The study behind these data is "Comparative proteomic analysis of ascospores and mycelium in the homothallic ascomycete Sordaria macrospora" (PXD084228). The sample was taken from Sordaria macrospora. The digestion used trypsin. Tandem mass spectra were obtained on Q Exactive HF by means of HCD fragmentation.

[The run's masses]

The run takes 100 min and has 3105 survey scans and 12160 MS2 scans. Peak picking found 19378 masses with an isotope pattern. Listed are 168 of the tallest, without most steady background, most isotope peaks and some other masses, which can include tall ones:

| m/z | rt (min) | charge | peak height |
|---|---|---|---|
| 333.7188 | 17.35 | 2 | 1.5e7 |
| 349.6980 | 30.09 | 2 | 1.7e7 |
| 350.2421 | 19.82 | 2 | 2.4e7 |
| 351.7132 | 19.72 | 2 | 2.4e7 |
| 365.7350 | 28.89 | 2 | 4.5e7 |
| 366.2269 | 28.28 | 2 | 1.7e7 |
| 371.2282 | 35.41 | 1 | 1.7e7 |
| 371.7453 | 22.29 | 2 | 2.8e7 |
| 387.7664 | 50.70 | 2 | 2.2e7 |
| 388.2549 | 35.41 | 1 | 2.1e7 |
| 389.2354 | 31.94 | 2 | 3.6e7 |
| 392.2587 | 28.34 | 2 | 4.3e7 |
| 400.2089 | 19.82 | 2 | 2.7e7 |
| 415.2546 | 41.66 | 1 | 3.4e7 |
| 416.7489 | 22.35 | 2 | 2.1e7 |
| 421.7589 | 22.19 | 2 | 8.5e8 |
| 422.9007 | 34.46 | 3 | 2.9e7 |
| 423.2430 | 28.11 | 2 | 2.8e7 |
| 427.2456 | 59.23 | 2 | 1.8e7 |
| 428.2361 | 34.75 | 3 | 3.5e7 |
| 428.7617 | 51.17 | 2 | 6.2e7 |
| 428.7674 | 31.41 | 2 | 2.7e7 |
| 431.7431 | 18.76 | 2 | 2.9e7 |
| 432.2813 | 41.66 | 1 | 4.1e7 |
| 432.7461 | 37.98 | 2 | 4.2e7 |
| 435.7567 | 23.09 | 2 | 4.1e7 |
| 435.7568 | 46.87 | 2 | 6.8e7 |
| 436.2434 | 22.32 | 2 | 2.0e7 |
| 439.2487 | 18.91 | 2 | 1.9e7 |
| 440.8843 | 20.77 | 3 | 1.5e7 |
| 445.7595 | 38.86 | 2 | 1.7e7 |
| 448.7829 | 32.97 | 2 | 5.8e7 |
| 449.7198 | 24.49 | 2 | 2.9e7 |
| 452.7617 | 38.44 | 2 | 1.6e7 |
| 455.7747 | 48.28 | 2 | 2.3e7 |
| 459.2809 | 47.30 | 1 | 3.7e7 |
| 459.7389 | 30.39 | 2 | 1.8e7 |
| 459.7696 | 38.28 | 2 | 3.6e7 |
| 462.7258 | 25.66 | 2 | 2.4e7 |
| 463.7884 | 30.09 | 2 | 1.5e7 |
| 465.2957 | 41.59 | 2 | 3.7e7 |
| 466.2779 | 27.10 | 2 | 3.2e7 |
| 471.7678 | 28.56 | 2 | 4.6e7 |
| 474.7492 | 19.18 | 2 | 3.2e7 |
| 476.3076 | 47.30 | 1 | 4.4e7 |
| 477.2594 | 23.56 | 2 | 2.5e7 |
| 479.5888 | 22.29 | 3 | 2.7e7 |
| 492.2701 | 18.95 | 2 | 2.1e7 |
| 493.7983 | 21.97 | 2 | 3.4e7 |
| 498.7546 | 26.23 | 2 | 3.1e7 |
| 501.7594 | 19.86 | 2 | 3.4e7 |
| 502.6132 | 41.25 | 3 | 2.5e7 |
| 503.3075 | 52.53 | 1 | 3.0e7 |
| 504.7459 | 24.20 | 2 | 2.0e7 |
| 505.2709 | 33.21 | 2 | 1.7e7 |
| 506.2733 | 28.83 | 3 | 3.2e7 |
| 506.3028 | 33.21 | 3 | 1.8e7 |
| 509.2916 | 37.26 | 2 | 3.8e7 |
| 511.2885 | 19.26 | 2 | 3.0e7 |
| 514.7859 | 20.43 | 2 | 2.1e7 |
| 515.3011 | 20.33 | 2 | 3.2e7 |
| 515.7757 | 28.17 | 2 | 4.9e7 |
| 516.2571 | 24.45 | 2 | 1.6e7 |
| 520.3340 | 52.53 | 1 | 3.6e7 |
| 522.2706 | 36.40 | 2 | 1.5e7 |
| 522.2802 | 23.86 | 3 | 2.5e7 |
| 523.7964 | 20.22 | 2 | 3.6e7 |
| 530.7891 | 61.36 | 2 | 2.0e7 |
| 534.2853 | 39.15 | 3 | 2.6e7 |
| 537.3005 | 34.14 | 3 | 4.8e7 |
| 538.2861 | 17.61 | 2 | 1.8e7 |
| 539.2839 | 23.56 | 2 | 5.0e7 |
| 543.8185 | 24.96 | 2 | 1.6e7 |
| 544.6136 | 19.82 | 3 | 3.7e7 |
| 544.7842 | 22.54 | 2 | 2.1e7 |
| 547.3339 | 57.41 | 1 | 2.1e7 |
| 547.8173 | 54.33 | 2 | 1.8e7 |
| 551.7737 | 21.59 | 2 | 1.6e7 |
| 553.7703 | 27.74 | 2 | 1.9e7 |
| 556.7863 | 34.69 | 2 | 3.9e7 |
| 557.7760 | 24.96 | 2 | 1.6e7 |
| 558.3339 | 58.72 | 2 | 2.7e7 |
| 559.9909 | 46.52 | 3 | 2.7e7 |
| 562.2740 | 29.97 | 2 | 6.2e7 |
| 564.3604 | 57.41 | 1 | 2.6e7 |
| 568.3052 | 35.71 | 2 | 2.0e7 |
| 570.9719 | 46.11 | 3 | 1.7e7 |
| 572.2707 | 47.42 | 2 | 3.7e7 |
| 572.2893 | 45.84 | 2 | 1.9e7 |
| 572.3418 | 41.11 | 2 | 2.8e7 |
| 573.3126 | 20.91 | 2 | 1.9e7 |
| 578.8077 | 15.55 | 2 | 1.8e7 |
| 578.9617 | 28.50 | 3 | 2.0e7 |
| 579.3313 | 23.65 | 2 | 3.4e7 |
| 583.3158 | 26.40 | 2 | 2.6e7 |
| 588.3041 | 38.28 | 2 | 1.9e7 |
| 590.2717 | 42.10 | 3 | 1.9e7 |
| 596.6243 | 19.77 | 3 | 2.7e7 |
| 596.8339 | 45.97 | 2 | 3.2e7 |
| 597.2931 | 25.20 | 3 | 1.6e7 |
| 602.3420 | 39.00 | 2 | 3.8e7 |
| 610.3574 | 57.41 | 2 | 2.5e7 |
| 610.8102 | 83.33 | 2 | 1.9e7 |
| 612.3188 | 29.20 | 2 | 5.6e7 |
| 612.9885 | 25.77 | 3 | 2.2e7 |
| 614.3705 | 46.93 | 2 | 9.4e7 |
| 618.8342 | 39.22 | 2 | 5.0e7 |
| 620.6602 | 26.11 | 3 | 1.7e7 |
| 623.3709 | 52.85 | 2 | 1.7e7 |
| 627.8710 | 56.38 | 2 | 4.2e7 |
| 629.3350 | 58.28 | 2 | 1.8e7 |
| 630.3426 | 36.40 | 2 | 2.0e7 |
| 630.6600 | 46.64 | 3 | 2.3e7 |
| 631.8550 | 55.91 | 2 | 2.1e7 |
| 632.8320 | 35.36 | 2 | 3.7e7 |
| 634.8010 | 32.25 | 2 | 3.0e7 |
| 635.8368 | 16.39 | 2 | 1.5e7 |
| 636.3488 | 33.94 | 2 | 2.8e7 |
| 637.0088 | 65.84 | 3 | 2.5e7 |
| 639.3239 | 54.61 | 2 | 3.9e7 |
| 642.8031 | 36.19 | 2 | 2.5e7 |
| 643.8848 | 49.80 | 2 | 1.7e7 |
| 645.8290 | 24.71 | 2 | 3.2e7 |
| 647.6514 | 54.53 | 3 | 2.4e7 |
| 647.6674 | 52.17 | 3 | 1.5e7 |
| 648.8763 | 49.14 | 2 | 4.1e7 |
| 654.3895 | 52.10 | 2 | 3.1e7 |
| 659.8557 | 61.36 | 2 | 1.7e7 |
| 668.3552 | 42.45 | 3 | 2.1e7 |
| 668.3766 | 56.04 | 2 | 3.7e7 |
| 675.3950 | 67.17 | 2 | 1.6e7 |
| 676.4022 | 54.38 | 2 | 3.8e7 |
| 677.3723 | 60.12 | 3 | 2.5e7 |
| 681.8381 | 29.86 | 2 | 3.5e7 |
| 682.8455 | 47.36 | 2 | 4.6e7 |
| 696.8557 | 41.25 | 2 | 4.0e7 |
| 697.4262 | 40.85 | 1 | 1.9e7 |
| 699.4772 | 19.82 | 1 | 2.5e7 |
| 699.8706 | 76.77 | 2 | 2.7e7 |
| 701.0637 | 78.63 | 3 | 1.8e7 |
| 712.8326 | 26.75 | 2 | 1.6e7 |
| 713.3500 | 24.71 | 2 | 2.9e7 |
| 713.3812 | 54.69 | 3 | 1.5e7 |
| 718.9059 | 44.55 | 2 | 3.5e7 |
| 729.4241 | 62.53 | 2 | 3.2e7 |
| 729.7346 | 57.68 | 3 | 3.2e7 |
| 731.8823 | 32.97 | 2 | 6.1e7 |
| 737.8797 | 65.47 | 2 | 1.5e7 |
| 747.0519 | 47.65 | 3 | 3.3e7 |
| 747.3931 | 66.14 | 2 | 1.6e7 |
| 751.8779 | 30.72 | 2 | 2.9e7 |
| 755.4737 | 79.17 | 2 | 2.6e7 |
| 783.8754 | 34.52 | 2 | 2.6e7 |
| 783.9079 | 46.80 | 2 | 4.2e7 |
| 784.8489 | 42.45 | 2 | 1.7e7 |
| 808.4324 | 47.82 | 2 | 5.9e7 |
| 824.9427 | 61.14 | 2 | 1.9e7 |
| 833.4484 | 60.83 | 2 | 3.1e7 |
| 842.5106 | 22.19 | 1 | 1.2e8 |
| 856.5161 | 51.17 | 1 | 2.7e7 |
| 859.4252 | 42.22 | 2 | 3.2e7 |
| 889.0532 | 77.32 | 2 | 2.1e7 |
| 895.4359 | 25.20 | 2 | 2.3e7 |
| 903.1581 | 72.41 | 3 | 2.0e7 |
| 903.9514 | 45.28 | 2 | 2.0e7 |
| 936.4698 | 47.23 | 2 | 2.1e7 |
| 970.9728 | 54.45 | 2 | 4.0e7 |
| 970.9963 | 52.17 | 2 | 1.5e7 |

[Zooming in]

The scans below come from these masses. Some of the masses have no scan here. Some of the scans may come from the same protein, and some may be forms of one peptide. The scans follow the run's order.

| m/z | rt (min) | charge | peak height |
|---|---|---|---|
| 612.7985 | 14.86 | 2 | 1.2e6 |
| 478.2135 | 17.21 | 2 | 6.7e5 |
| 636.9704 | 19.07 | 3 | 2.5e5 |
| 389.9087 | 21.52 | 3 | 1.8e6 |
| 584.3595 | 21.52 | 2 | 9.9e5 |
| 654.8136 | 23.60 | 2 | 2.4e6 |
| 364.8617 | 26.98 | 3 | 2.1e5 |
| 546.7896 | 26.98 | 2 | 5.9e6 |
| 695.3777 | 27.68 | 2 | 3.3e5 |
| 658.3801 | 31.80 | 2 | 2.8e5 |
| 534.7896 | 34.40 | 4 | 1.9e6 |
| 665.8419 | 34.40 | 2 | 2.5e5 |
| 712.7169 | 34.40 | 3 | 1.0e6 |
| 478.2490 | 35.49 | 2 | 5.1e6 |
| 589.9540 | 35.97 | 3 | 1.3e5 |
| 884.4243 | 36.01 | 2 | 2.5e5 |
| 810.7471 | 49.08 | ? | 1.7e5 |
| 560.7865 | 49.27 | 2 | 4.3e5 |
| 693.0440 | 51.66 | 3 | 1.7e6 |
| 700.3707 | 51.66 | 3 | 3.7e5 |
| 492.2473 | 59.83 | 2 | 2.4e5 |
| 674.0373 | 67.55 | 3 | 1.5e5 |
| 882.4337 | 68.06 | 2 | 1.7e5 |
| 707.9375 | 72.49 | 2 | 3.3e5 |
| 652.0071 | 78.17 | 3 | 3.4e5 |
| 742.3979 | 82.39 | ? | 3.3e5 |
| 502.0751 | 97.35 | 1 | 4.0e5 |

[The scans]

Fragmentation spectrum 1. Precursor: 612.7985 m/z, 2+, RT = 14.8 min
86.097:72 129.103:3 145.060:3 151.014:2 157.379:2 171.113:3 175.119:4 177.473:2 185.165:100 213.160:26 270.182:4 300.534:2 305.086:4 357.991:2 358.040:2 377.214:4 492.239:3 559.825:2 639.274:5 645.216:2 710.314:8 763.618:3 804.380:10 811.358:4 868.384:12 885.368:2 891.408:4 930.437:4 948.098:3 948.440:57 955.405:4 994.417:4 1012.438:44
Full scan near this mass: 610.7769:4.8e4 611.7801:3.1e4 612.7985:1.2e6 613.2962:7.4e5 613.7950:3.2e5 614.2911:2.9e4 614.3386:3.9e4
Assigned peaks: 175.119 y1+ +R, 377.214 y3+ +TT, 492.239 y4+ +D, 639.274 y5+ +M(ox), 710.314 y6+ +A, 811.358 y7+ +T, 868.384 y8+ +G, 955.405 y9+ +S, 1012.438 y10+ +G, 213.160 b2+ +VI, 270.182 b3+ +G, 804.380 y8-CH4SO+, 948.440 y10-CH4SO+, 994.417 y10-H2O+, 185.165 a2+, 145.060 int. GS, 171.113 int. IG, 86.097 imm. L/I
Proposed peptides:
1) VIGSGTAM(ox)DTTR, very high

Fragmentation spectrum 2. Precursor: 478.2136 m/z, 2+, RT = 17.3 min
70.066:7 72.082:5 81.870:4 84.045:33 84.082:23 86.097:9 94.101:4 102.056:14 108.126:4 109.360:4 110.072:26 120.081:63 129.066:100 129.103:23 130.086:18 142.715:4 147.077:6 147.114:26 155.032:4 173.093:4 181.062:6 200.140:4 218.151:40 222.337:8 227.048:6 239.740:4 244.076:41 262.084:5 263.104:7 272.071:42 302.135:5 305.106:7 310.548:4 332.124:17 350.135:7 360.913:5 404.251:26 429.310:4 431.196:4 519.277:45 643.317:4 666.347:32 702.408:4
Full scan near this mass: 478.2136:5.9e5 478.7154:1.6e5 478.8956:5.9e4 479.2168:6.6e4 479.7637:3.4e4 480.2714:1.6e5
Assigned peaks: 147.114 y1+ +K, 218.151 y2+ +A, 404.251 y4+ +SV, 519.277 y5+ +D, 666.347 y6+ +F, 129.103 y1-H2O+, 130.086 y1-NH3+, 200.140 y2-H2O+, 272.071 b2-H2O+, 102.056 a1+, 262.084 a2+, 263.104 int. FD, 302.135 int. DSV, 332.124 int. FDS-H2O, 350.135 int. FDS, 72.082 imm. V, 84.045 imm. E-H2O, 84.082 imm. K-NH3, 120.081 imm. F
Proposed peptides:
1) EC(cam)FDSVAK, very high

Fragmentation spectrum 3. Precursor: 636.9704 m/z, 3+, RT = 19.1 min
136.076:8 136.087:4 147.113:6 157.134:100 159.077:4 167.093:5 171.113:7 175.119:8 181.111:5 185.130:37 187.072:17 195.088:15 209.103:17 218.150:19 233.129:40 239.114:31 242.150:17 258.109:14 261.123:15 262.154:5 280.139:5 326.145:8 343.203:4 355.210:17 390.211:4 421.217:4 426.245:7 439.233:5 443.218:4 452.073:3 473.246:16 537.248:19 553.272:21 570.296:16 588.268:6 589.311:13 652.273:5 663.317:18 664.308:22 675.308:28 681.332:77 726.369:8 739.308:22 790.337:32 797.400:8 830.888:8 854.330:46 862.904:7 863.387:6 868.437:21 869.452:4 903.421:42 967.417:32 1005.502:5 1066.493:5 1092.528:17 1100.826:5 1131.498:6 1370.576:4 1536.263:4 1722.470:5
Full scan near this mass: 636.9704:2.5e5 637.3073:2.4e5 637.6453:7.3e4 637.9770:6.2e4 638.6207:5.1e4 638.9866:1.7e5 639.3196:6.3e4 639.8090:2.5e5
Assigned peaks: 147.113 y1+ +K, 218.150 y2+ +A, 355.210 y3+ +H, 426.245 y4+ +A, 589.311 y5+ +Y, 726.369 y6+ +H, 797.400 y7+ +A, 868.437 y8+ +A, 1005.502 y9+ +H, 1092.528 y10+ +S, 862.904 y16++, 185.130 b2+ +AL, 242.150 b3+ +G, 157.134 a2+, 258.109 int. GEA, 280.139 int. HAA, 136.076 imm. Y
Proposed peptides:
1) ALGEAM(ox)DLSHAAHYAHAK, high

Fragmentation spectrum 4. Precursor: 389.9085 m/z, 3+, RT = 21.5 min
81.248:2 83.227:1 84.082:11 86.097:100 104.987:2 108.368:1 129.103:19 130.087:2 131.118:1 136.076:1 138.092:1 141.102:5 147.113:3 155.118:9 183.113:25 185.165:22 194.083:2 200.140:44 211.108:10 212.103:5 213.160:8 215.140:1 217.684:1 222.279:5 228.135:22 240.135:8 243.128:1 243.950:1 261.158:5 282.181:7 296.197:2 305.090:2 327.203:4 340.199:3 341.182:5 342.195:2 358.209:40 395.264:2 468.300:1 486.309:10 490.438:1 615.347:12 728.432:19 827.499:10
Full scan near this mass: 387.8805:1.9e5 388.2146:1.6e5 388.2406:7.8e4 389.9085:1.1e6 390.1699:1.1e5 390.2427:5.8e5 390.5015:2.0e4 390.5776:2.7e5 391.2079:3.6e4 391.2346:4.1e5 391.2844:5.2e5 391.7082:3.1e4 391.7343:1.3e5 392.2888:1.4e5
Assigned peaks: 147.113 y1+ +K, 261.158 y2+ +N, 358.209 y3+ +P, 486.309 y4+ +K, 615.347 y5+ +E, 728.432 y6+ +I, 827.499 y7+ +V, 228.135 b2+ +LN, 129.103 y1-H2O+, 130.087 y1-NH3+, 340.199 y3-H2O+, 341.182 y3-NH3+, 211.108 b2-NH3+, 200.140 a2+, 185.165 int. IV-CO, 212.103 int. PN, 213.160 int. IV, 327.203 int. NIV, 84.082 imm. K-NH3, 86.097 imm. L/I
Proposed peptides:
1) LNIVIEKPNK, very high

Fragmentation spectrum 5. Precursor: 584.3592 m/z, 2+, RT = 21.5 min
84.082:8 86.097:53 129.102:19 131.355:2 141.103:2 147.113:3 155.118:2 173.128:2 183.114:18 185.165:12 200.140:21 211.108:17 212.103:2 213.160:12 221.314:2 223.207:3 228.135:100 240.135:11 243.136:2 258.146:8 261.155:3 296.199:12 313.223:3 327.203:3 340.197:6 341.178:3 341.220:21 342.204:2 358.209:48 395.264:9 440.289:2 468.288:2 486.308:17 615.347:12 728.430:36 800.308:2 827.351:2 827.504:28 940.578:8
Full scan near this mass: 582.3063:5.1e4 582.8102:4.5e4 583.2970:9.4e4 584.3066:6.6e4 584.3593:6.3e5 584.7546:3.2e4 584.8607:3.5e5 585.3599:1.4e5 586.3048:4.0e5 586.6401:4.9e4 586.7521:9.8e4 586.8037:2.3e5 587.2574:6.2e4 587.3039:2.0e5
The same neutral mass as scan 4, at another charge and at about the same time. The peaks in common include scan 4's b2+, y1+, y2+, y3+, y4+, y5+, y6+ and y7+.
Assigned peaks: 147.113 y1+ +K, 261.155 y2+ +N, 358.209 y3+ +P, 486.308 y4+ +K, 615.347 y5+ +E, 728.430 y6+ +I, 827.504 y7+ +V, 940.578 y8+ +I, 228.135 b2+ +LN, 341.220 b3+ +I, 440.289 b4+ +V, 129.102 y1-H2O+, 340.197 y3-H2O+, 341.178 y3-NH3+, 211.108 b2-NH3+, 200.140 a2+, 313.223 a3+, 185.165 int. IV-CO, 212.103 int. PN, 213.160 int. IV, 240.135 int. EK-H2O, 243.136 int. IE, 258.146 int. EK, 327.203 int. NIV, 342.204 int. VIE, 84.082 imm. K-NH3, 86.097 imm. L/I
Proposed peptides:
1) LNIVIEKPNK, very high

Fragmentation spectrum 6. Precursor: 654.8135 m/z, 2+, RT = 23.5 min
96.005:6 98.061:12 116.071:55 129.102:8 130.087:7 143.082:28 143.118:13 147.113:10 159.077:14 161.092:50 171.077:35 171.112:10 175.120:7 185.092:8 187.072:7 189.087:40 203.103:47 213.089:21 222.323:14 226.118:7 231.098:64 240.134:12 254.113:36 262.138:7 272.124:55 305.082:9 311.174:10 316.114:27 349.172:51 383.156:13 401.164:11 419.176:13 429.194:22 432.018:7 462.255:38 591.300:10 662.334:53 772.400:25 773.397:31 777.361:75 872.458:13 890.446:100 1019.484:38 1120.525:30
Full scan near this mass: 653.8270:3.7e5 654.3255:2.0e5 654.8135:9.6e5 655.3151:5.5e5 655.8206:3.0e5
Assigned peaks: 147.113 y1+ +K, 262.138 y2+ +D, 349.172 y3+ +S, 462.255 y4+ +L, 591.300 y5+ +E, 662.334 y6+ +A, 777.361 y7+ +D, 890.446 y8+ +I, 1019.484 y9+ +E, 1120.525 y10+ +T, 189.087 b2+ +ST, 419.176 b4+ +TE, 129.102 y1-H2O+, 130.087 y1-NH3+, 171.077 b2-H2O+, 272.124 b3-H2O+, 401.164 b4-H2O+, 161.092 a2+, 159.077 int. DA-CO, 185.092 int. TT-H2O, 187.072 int. DA, 203.103 int. TT, 213.089 int. TE-H2O, 231.098 int. TE, 316.114 int. DAE, 429.194 int. EIDA
Proposed peptides:
1) STTEIDAELSDK, very high

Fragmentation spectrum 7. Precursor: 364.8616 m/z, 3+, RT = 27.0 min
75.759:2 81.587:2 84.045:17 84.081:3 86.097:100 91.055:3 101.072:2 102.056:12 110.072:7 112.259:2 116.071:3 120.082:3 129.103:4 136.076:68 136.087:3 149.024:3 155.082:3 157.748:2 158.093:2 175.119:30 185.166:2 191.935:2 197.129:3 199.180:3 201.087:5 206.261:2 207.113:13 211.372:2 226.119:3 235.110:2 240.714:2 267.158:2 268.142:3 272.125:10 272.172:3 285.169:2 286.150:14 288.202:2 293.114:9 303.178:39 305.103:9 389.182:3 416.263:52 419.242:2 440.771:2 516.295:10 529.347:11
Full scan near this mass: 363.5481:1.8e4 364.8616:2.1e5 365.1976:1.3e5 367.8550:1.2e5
Assigned peaks: 175.119 y1+ +R, 303.178 y2+ +Q, 416.263 y3+ +I, 529.347 y4+ +I, 201.087 b2+ +EA, 272.125 b3+ +A, 158.093 y1-NH3+, 285.169 y2-H2O+, 286.150 y2-NH3+, 102.056 a1+, 207.113 int. AY-CO, 235.110 int. AY, 293.114 int. YE, 84.045 imm. E-H2O, 86.097 imm. L/I, 101.072 imm. Q, 136.076 imm. Y
Proposed peptides:
1) EAAYEIIQR, very high

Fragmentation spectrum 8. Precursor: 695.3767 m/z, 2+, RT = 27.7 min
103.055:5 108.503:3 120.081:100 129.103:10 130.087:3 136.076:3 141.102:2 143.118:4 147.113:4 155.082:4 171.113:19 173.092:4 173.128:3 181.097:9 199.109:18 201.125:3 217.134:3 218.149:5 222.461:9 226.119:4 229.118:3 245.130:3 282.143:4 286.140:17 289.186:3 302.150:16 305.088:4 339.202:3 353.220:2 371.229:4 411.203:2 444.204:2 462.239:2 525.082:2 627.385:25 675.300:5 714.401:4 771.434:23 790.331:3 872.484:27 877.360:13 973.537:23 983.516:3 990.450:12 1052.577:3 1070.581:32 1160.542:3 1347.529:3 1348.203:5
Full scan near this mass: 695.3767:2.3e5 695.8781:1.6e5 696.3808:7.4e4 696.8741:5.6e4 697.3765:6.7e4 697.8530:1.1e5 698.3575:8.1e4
Assigned peaks: 147.113 y1+ +K, 218.149 y2+ +A, 289.186 y3+ +A, 627.385 y6+ +PQL, 771.434 y8+ +GS, 872.484 y9+ +T, 973.537 y10+ +T, 1070.581 y11+ +P, 173.092 b2+ +AT, 129.103 y1-H2O+, 130.087 y1-NH3+, 201.125 y2-NH3+, 1052.577 y11-H2O+, 155.082 b2-H2O+, 302.150 b3-H2O+, 171.113 int. PT-CO, 181.097 int. PT-H2O, 199.109 int. PT, 217.134 int. FP-CO, 226.119 int. PQ, 245.130 int. FP, 339.202 int. PQL, 120.081 imm. F
Proposed peptides:
1) ATFPTTGSPQLAAK, very high
Probable second peptide in the scan: LDGILSDEENQR (2+), giving 229.118 b2+, 286.140 b3+, 675.300 y5+, 790.331 y6+, 877.360 y7+, 990.450 y8+

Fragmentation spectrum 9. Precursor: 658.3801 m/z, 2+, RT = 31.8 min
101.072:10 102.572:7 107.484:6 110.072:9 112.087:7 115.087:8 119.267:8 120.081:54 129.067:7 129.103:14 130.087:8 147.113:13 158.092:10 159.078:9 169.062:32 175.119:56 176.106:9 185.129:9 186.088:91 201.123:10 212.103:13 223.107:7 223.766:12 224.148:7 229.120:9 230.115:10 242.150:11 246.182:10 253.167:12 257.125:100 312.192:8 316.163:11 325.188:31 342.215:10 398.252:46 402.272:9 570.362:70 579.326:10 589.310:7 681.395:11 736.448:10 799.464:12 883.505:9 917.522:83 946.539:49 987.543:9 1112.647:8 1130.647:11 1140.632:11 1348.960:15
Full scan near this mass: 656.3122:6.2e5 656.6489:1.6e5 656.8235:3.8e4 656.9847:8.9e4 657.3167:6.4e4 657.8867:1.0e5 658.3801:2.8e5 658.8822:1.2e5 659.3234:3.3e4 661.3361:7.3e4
Assigned peaks: 147.113 y1+ +K, 246.182 y2+ +V, 402.272 y4+ +GV, 570.362 y6+ +PA, 799.464 y8+ +TQ, 946.539 y9+ +F, 186.088 b2+ +GQ, 257.125 b3+ +A, 129.103 y1-H2O+, 130.087 y1-NH3+, 681.395 y7-NH3+, 1112.647 y11-H2O+, 169.062 b2-NH3+, 158.092 a2+, 185.129 int. AI, 212.103 int. TQ-H2O, 230.115 int. TQ, 325.188 int. PAGV, 101.072 imm. Q, 120.081 imm. F
Proposed peptides:
1) GQAIFTQPAGVVK, high
Probable second peptide in the scan: GALRPLQFVSAR (2+), giving 129.067 b2+, 175.119 y1+, 242.150 b3+, 398.252 b4+, 579.326 y5+, 736.448 b7+, 917.522 y8+

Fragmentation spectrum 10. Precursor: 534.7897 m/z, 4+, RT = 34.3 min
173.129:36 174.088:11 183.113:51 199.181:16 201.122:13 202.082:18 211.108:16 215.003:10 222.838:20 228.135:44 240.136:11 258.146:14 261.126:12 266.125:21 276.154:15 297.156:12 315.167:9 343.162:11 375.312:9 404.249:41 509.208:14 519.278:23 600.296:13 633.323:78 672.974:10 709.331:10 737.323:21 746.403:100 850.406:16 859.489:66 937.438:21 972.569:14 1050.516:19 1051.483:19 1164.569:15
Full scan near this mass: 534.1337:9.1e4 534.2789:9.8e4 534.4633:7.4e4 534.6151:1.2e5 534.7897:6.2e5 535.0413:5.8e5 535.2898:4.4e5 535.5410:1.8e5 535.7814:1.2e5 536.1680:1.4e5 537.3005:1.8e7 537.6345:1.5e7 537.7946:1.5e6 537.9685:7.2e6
Assigned peaks: 276.154 y2+ +EK, 404.249 y3+ +K, 519.278 y4+ +D, 633.323 y5+ +N, 746.403 y6+ +L, 859.489 y7+ +L, 972.569 y8+ +L, 228.135 b2+ +LN, 315.167 b3+ +S, 1164.569 b11+, 258.146 y2-H2O+, 211.108 b2-NH3+, 297.156 b3-H2O+, 173.129 int. SL-CO, 174.088 int. NS-CO, 183.113 int. SL-H2O, 201.122 int. SL, 202.082 int. NS, 266.125 int. HQ, 343.162 int. QDV
Proposed peptides:
1) LNSLGAHQDVELLLNDKEK, very high

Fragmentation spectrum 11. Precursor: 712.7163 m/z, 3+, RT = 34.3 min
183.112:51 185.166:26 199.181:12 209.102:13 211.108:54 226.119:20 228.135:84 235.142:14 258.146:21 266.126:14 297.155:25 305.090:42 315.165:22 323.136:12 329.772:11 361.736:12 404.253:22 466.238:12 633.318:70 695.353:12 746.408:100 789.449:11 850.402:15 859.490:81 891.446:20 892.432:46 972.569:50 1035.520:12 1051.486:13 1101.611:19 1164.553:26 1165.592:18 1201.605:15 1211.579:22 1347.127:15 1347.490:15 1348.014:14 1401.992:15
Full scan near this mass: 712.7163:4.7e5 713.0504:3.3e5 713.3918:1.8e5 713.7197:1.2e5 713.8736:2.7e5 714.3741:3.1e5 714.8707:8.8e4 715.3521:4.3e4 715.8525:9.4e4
Same neutral mass as scan 10, at another charge and at about the same time. Recurring here: that scan's b2+, b3+, b11+, y3+, y5+, y6+, y7+ and y8+.
Assigned peaks: 404.253 y3+ +KEK, 633.318 y5+ +ND, 746.408 y6+ +L, 859.490 y7+ +L, 972.569 y8+ +L, 1101.611 y9+ +E, 228.135 b2+ +LN, 315.165 b3+ +S, 1035.520 b10+, 1164.553 b11+ +E, 258.146 y2-H2O+, 211.108 b2-NH3+, 297.155 b3-H2O+, 209.102 int. AH, 266.126 int. HQ
Proposed peptides:
1) LNSLGAHQDVELLLNDKEK, high

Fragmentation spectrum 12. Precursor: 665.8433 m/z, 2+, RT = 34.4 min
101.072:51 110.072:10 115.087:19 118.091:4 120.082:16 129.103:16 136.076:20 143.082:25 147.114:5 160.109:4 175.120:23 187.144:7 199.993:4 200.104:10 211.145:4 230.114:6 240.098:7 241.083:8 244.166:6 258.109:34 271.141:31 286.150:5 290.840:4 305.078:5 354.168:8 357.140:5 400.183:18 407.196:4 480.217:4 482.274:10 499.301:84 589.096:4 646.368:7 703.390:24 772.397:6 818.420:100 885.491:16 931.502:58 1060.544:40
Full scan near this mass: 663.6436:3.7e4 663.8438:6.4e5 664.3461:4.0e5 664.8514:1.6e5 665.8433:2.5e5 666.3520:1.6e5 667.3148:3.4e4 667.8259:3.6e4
Assigned peaks: 175.120 y1+ +R, 499.301 y4+ +PVQ, 646.368 y5+ +F, 703.390 y6+ +G, 818.420 y7+ +S(fo), 931.502 y8+ +L, 1060.544 y9+ +E, 143.082 b2+ +AA, 271.141 b3+ +Q, 400.183 b4+ +E, 286.150 y2-NH3+, 482.274 y4-NH3+, 115.087 a2+, 200.104 int. AQ, 230.114 int. QE-CO, 240.098 int. QE-H2O, 258.109 int. QE, 101.072 imm. Q, 120.082 imm. F
Proposed peptides:
1) AAQELS(fo)GFPVQR, high

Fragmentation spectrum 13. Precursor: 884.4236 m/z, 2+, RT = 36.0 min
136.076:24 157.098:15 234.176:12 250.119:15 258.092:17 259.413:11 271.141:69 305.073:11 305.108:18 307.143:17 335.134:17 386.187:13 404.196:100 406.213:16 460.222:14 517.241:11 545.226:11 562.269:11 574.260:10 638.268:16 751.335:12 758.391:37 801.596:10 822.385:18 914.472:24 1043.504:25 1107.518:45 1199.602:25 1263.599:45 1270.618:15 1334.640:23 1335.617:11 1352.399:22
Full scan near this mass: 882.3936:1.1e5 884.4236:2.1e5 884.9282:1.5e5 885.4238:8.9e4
Assigned peaks: 307.143 y2+ +C(cam)K, 404.196 y3+ +P, 638.268 y5+ +SM(ox), 751.335 y6+ +L, 822.385 y7+ +A, 1107.518 y10+ +EGV, 1263.599 y12+ +GV, 1334.640 y13+ +A, 157.098 b2+ +VG, 271.141 b3+ +N, 562.269 b6+ +YAG, 386.187 y3-H2O+, 758.391 y7-CH4SO+, 914.472 y9-CH4SO+, 545.226 b6-NH3+, 1199.602 b13-H2O+, 258.092 int. PC(cam), 335.134 int. GNY, 136.076 imm. Y
Proposed peptides:
1) VGNYAGVEGVALSM(ox)PC(cam)K, very high

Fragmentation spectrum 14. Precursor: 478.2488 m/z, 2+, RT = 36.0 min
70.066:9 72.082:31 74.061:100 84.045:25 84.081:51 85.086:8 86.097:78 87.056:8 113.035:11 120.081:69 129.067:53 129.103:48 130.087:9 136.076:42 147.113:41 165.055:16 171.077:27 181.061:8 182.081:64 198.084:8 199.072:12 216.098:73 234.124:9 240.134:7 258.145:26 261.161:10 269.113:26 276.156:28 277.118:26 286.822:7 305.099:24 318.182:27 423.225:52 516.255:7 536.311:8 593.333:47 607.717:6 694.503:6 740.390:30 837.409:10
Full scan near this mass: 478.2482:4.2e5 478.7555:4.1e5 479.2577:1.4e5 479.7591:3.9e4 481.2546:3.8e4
Assigned peaks: 147.113 y1+ +K, 276.156 y2+ +E, 423.225 y3+ +F, 536.311 y4+ +L, 593.333 y5+ +G, 740.390 y6+ +F, 216.098 b2+ +TN, 129.103 y1-H2O+, 130.087 y1-NH3+, 258.145 y2-H2O+, 837.409 y7-NH3+, 198.084 b2-H2O+, 199.072 b2-NH3+, 516.255 b5-NH3+, 74.061 a1+, 261.161 int. LF, 277.118 int. FE, 318.182 int. FGL, 84.045 imm. E-H2O, 84.081 imm. K-NH3, 86.097 imm. L/I, 87.056 imm. N, 120.081 imm. F, 85.086 imm. K-NH3 isotope
Proposed peptides:
1) TNFGLFEK, very high

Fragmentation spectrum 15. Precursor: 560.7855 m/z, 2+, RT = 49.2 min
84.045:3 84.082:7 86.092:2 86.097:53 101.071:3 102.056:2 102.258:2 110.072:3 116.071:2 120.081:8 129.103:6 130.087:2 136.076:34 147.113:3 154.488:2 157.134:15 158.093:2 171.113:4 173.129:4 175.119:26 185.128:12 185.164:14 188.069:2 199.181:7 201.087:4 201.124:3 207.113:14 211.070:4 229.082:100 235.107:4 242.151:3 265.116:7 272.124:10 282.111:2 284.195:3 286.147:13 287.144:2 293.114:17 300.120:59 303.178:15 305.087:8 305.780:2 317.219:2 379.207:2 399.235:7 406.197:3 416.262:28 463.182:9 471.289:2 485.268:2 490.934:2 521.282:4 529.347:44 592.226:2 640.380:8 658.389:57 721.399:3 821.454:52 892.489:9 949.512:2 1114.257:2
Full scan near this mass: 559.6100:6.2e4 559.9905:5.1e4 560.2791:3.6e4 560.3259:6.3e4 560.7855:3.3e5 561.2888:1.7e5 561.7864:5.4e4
Relative to scan 7, the neutral mass is about 27.99 Da heavier. Recurring here: scan 7's y1+, y2+, y3+ and y4+. Moved by the same mass: scan 7's b2+ to 229.082, b3+ to 300.120.
Assigned peaks: 175.119 y1+ +R, 303.178 y2+ +Q, 416.262 y3+ +I, 529.347 y4+ +I, 658.389 y5+ +E, 821.454 y6+ +Y, 892.489 y7+ +A, 229.082 b2+ +(fo)-EA, 300.120 b3+ +A, 463.182 b4+ +Y, 592.226 b5+ +E, 158.093 y1-NH3+, 399.235 y3-NH3+, 640.380 y5-H2O+, 211.070 b2-H2O+, 282.111 b3-H2O+, 201.087 a2+, 272.124 a3+, 207.113 int. AY-CO, 235.107 int. AY, 242.151 int. IQ, 293.114 int. YE, 406.197 int. YEI, 84.045 imm. E-H2O, 86.097 imm. L/I, 101.071 imm. Q, 102.056 imm. E, 136.076 imm. Y
Proposed peptides:
1) (fo)-EAAYEIIQR, high

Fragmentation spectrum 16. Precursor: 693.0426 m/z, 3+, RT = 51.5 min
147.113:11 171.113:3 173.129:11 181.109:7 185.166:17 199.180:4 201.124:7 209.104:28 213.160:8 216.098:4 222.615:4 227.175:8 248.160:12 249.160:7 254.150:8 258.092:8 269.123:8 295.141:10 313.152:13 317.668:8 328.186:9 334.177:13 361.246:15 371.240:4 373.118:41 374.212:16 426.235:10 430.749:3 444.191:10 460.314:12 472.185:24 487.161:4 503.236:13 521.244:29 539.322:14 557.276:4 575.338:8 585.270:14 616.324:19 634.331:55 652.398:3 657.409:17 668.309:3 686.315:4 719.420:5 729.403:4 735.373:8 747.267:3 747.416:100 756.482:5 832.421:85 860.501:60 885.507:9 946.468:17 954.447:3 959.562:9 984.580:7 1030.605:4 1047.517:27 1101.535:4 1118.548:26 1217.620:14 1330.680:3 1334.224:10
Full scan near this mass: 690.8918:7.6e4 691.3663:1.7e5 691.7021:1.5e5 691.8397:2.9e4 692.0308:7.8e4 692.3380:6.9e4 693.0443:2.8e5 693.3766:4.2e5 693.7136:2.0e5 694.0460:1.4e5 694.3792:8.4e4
Assigned peaks: 147.113 y1+ +K, 248.160 y2+ +T, 361.246 y3+ +L, 460.314 y4+ +V, 575.338 y5+ +D, 735.373 y6+ +C(cam), 832.421 y7+ +P, 946.468 y8+ +N, 1047.517 y9+ +T, 1118.548 y10+ +A, 1217.620 y11+ +V, 209.104 b2+ +HA, 521.244 b5+ +PNT, 634.331 b6+ +I, 317.668 b6++, 747.416 b7+ +L, 374.212 b7++, 860.501 b8+ +I, 430.749 b8++, 959.562 b9+ +V, 1030.605 b10+ +A, 1101.535 y10-NH3+, 503.236 b5-H2O+, 616.324 b6-H2O+, 729.403 b7-H2O+, 181.109 a2+, 719.420 a7+, 171.113 int. VA, 185.166 int. IV-CO, 199.180 int. IL-CO, 213.160 int. IV, 216.098 int. NT, 227.175 int. IL, 258.092 int. PC(cam), 295.141 int. PNT-H2O, 313.152 int. PNT, 328.186 int. DVL, 373.118 int. PC(cam)D, 426.235 int. PNTI, 472.185 int. PC(cam)DV, 487.161 int. NPC(cam)D, 539.322 int. PNTIL, 585.270 int. PC(cam)DVL, 652.398 int. PNTILI, 686.315 int. PC(cam)DVLT
Proposed peptides:
1) HAPNTILIVATNPC(cam)DVLTK, very high

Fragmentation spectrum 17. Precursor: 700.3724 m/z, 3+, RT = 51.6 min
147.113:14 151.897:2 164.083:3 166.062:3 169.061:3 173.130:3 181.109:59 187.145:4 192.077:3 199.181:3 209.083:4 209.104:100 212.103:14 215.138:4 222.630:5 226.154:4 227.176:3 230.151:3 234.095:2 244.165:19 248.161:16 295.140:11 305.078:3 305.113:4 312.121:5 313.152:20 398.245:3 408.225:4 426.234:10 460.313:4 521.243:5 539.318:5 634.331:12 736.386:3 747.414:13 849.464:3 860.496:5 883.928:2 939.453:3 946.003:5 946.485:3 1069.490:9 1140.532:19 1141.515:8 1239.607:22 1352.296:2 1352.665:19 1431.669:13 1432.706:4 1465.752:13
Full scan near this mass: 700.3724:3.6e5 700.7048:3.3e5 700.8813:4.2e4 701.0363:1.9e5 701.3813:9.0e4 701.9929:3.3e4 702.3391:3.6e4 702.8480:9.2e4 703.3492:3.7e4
Relative to scan 16, this peptide measures about 21.99 Da heavier. The peaks in common include scan 16's b2+, b5+, b6+, b7+, b8+, y1+, y2+ and y4+. Shifted by that mass: that scan's y9+ to 1069.490, y10+ to 1140.532, y11+ to 1239.607.
Assigned peaks: 147.113 y1+ +K, 248.161 y2+ +T, 460.313 y4+ +VL, 1069.490 y9+, 1140.532 y10+ +A, 1239.607 y11+ +V, 1465.752 y13+ +LI, 946.003 y17++, 209.104 b2+ +HA, 521.243 b5+ +PNT, 634.331 b6+ +I, 747.414 b7+ +L, 860.496 b8+ +I, 230.151 y2-H2O+, 181.109 a2+, 187.145 int. TI-CO, 199.181 int. IL-CO, 212.103 int. PN, 215.138 int. TI, 227.176 int. IL, 295.140 int. PNT-H2O, 313.152 int. PNT, 426.234 int. PNTI, 539.318 int. PNTIL
Proposed peptides:
1) HAPNTILIVATNPC(cam)DVLTK, carrying a sodium ion in place of a proton (+21.982 Da) at an undetermined site, high

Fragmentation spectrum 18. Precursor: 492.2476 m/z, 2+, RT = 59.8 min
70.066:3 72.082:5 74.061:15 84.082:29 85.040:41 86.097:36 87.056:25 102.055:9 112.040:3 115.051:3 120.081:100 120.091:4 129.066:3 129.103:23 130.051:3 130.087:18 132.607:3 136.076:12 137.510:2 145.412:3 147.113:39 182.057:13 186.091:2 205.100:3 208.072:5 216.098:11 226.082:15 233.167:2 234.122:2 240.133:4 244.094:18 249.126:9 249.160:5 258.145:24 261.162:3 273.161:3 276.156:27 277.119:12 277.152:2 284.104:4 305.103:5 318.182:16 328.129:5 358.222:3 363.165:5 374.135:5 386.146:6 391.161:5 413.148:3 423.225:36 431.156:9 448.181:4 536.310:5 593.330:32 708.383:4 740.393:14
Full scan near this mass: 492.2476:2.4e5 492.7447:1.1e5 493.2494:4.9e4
Compared with scan 14, the neutral mass is about 28.00 Da heavier. The peaks in common include scan 14's y1+, y2+, y3+, y4+, y5+ and y6+. Shifted by that mass: scan 14's b2+ to 244.094.
Assigned peaks: 147.113 y1+ +K, 276.156 y2+ +E, 423.225 y3+ +F, 536.310 y4+ +L, 593.330 y5+ +G, 740.393 y6+ +F, 130.051 b1+ +(fo)-T, 244.094 b2+ +N, 391.161 b3+ +F, 448.181 b4+ +G, 129.103 y1-H2O+, 130.087 y1-NH3+, 258.145 y2-H2O+, 226.082 b2-H2O+, 374.135 b3-NH3+, 431.156 b4-NH3+, 102.055 a1+, 216.098 a2+, 363.165 a3+, 205.100 int. FG, 233.167 int. LF-CO, 249.126 int. FE-CO, 261.162 int. LF, 277.119 int. FE, 318.182 int. FGL, 74.061 imm. T, 84.082 imm. K-NH3, 86.097 imm. L/I, 87.056 imm. N, 120.081 imm. F
Proposed peptides:
1) (fo)-TNFGLFEK, high

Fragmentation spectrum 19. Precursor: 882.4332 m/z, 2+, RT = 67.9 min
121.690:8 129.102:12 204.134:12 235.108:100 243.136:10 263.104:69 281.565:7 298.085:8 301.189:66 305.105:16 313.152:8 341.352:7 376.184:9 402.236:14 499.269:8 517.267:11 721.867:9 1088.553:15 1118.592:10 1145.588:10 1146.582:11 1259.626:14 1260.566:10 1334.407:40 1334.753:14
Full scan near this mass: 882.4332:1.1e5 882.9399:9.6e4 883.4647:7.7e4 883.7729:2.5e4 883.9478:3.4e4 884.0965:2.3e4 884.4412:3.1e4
Assigned peaks: 204.134 y2+ +GK, 301.189 y3+ +P, 402.236 y4+ +T, 517.267 y5+ +D, 1088.553 y10+, 1145.588 y11+ +G, 1259.626 y12+ +N, 263.104 b2+ +DF, 376.184 b3+ +L, 129.102 y1-H2O+, 235.108 a2+, 243.136 int. LE, 1146.582 y11+ isotope
Proposed peptides:
1) DFLENGPFEVVDTPGK, very high

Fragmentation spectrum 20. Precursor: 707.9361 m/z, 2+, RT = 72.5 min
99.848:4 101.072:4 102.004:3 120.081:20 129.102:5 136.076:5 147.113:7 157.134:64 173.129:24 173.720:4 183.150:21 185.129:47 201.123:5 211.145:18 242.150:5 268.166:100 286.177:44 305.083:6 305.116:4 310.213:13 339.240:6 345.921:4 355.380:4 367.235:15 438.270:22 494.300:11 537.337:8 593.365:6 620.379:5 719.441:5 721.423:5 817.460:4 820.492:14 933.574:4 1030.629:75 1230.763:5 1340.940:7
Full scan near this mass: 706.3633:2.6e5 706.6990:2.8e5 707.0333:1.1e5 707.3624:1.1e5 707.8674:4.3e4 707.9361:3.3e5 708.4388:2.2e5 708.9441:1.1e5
Assigned peaks: 147.113 y1+ +K, 494.300 y4+ +SLF, 593.365 y5+ +V, 721.423 y6+ +Q, 820.492 y7+ +V, 933.574 y8+ +L, 1030.629 y9+ +P, 185.129 b2+ +AI, 286.177 b3+ +T, 129.102 y1-H2O+, 268.166 b3-H2O+, 367.235 b4-H2O+, 157.134 a2+, 173.129 int. TV-CO, 183.150 int. PL-CO, 201.123 int. TV, 211.145 int. PL, 310.213 int. VPL, 438.270 int. PLVQ, 537.337 int. PLVQV, 101.072 imm. Q, 120.081 imm. F
Proposed peptides:
1) AITVPLVQVSLFK, very high

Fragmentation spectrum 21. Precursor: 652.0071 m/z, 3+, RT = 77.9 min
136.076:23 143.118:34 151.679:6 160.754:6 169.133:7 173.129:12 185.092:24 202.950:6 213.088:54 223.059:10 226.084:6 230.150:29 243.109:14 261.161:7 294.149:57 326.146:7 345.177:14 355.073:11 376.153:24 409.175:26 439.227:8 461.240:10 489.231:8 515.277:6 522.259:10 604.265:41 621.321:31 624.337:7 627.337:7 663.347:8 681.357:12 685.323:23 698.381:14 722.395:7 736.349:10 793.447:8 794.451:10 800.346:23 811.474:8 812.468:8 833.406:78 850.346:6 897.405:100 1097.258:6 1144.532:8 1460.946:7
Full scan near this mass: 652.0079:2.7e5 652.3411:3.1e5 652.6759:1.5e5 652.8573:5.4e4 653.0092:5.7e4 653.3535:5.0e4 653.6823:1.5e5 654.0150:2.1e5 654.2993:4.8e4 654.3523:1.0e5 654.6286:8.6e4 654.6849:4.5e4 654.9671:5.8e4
Assigned peaks: 294.149 y2+ +M(ox)K, 409.175 y3+ +D, 522.259 y4+ +L, 685.323 y5+ +Y, 800.346 y6+ +D, 897.405 y7+ +P, 627.337 b6+, 698.381 b7+ +A, 811.474 b8+ +L, 230.150 y2-CH4SO+, 345.177 y3-CH4SO+, 621.321 y5-CH4SO+, 736.349 y6-CH4SO+, 833.406 y7-CH4SO+, 681.357 b7-NH3+, 793.447 b8-H2O+, 794.451 b8-NH3+, 143.118 a2+, 185.092 int. PD-CO, 213.088 int. PD, 243.109 int. NQ, 261.161 int. LF, 376.153 int. PDY, 489.231 int. PDYL, 604.265 int. PDYLD, 136.076 imm. Y
Proposed peptides:
1) GINQTLALFVPDYLDM(ox)K, very high

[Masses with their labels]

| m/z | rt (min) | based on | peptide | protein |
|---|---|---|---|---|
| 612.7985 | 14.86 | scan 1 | VIGSGTAM(ox)DTTR | L-lactate dehydrogenase (A0A8S8ZVU1) |
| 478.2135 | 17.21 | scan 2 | EC(cam)FDSVAK | L-lactate dehydrogenase (A0A8S8ZVU1) |
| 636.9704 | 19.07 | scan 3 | ALGEAM(ox)DLSHAAHYAHAK | L-lactate dehydrogenase (A0A8S8ZVU1) |
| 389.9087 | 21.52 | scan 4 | LNIVIEKPNK | Mitochondrial acidic protein MAM33 (A0A8S8ZDT6) |
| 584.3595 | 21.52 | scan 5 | LNIVIEKPNK | Mitochondrial acidic protein MAM33 (A0A8S8ZDT6) |
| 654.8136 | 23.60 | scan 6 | STTEIDAELSDK | Mitochondrial acidic protein MAM33 (A0A8S8ZDT6) |
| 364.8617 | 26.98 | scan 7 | EAAYEIIQR | L-lactate dehydrogenase (A0A8S8ZVU1) |
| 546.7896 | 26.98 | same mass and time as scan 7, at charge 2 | EAAYEIIQR | L-lactate dehydrogenase (A0A8S8ZVU1) |
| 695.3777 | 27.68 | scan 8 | ATFPTTGSPQLAAK | Extradiol ring-cleavage dioxygenase class III enzyme subunit B domain-containing protein (A0A8S8ZG31) |
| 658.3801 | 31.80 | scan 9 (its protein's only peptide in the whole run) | GQAIFTQPAGVVK | FAD/NAD(P)-binding domain-containing protein (A0A8S8ZJ76) (rests on one peptide) |
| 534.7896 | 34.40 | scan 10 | LNSLGAHQDVELLLNDKEK | L-lactate dehydrogenase (A0A8S8ZVU1) |
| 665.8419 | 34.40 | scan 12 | AAQELS(fo)GFPVQR | L-lactate dehydrogenase (A0A8S8ZVU1) |
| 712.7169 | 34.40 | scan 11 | LNSLGAHQDVELLLNDKEK | L-lactate dehydrogenase (A0A8S8ZVU1) |
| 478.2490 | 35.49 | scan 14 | TNFGLFEK | L-lactate dehydrogenase (A0A8S8ZVU1) |
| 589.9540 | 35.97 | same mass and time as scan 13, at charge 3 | VGNYAGVEGVALSM(ox)PC(cam)K | L-lactate dehydrogenase (A0A8S8ZVU1) |
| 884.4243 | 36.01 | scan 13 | VGNYAGVEGVALSM(ox)PC(cam)K | L-lactate dehydrogenase (A0A8S8ZVU1) |
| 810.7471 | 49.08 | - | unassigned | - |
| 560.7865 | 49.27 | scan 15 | (fo)-EAAYEIIQR | L-lactate dehydrogenase (A0A8S8ZVU1) |
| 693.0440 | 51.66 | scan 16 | HAPNTILIVATNPC(cam)DVLTK | L-lactate dehydrogenase (A0A8S8ZVU1) |
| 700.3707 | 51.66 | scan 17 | HAPNTILIVATNPC(cam)DVLTK, carrying a sodium ion in place of a proton (+21.982 Da) at an undetermined site | L-lactate dehydrogenase (A0A8S8ZVU1) |
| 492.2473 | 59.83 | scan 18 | (fo)-TNFGLFEK | L-lactate dehydrogenase (A0A8S8ZVU1) |
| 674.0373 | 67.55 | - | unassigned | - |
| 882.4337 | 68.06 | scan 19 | DFLENGPFEVVDTPGK | Mitochondrial acidic protein MAM33 (A0A8S8ZDT6) |
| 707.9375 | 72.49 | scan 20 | AITVPLVQVSLFK | Extradiol ring-cleavage dioxygenase class III enzyme subunit B domain-containing protein (A0A8S8ZG31) |
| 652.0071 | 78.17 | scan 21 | GINQTLALFVPDYLDM(ox)K | Mitochondrial acidic protein MAM33 (A0A8S8ZDT6) |
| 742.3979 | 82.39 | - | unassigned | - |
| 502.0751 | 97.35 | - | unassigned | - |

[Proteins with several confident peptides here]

- Scans 1, 2, 3, 7, 10, 11, 12, 13, 14, 15, 16, 17 and 18: 9 peptides of L-lactate dehydrogenase (SMACR_01412, A0A8S8ZVU1). These scans cover residues 52-69, 104-111, 119-161, 228-236, 268-303 and 315-322 of its 324 residues.
- Scans 4, 5, 6, 19 and 21: 4 peptides of Mitochondrial acidic protein MAM33 (SMACR_06428, A0A8S8ZDT6). These scans cover residues 55-66, 89-104, 163-172 and 239-255 of its 274 residues.
- Scans 8 and 20: 2 peptides of Extradiol ring-cleavage dioxygenase class III enzyme subunit B domain-containing protein (SMACR_05472, A0A8S8ZG31). These scans cover residues 206-219 and 257-269 of its 399 residues.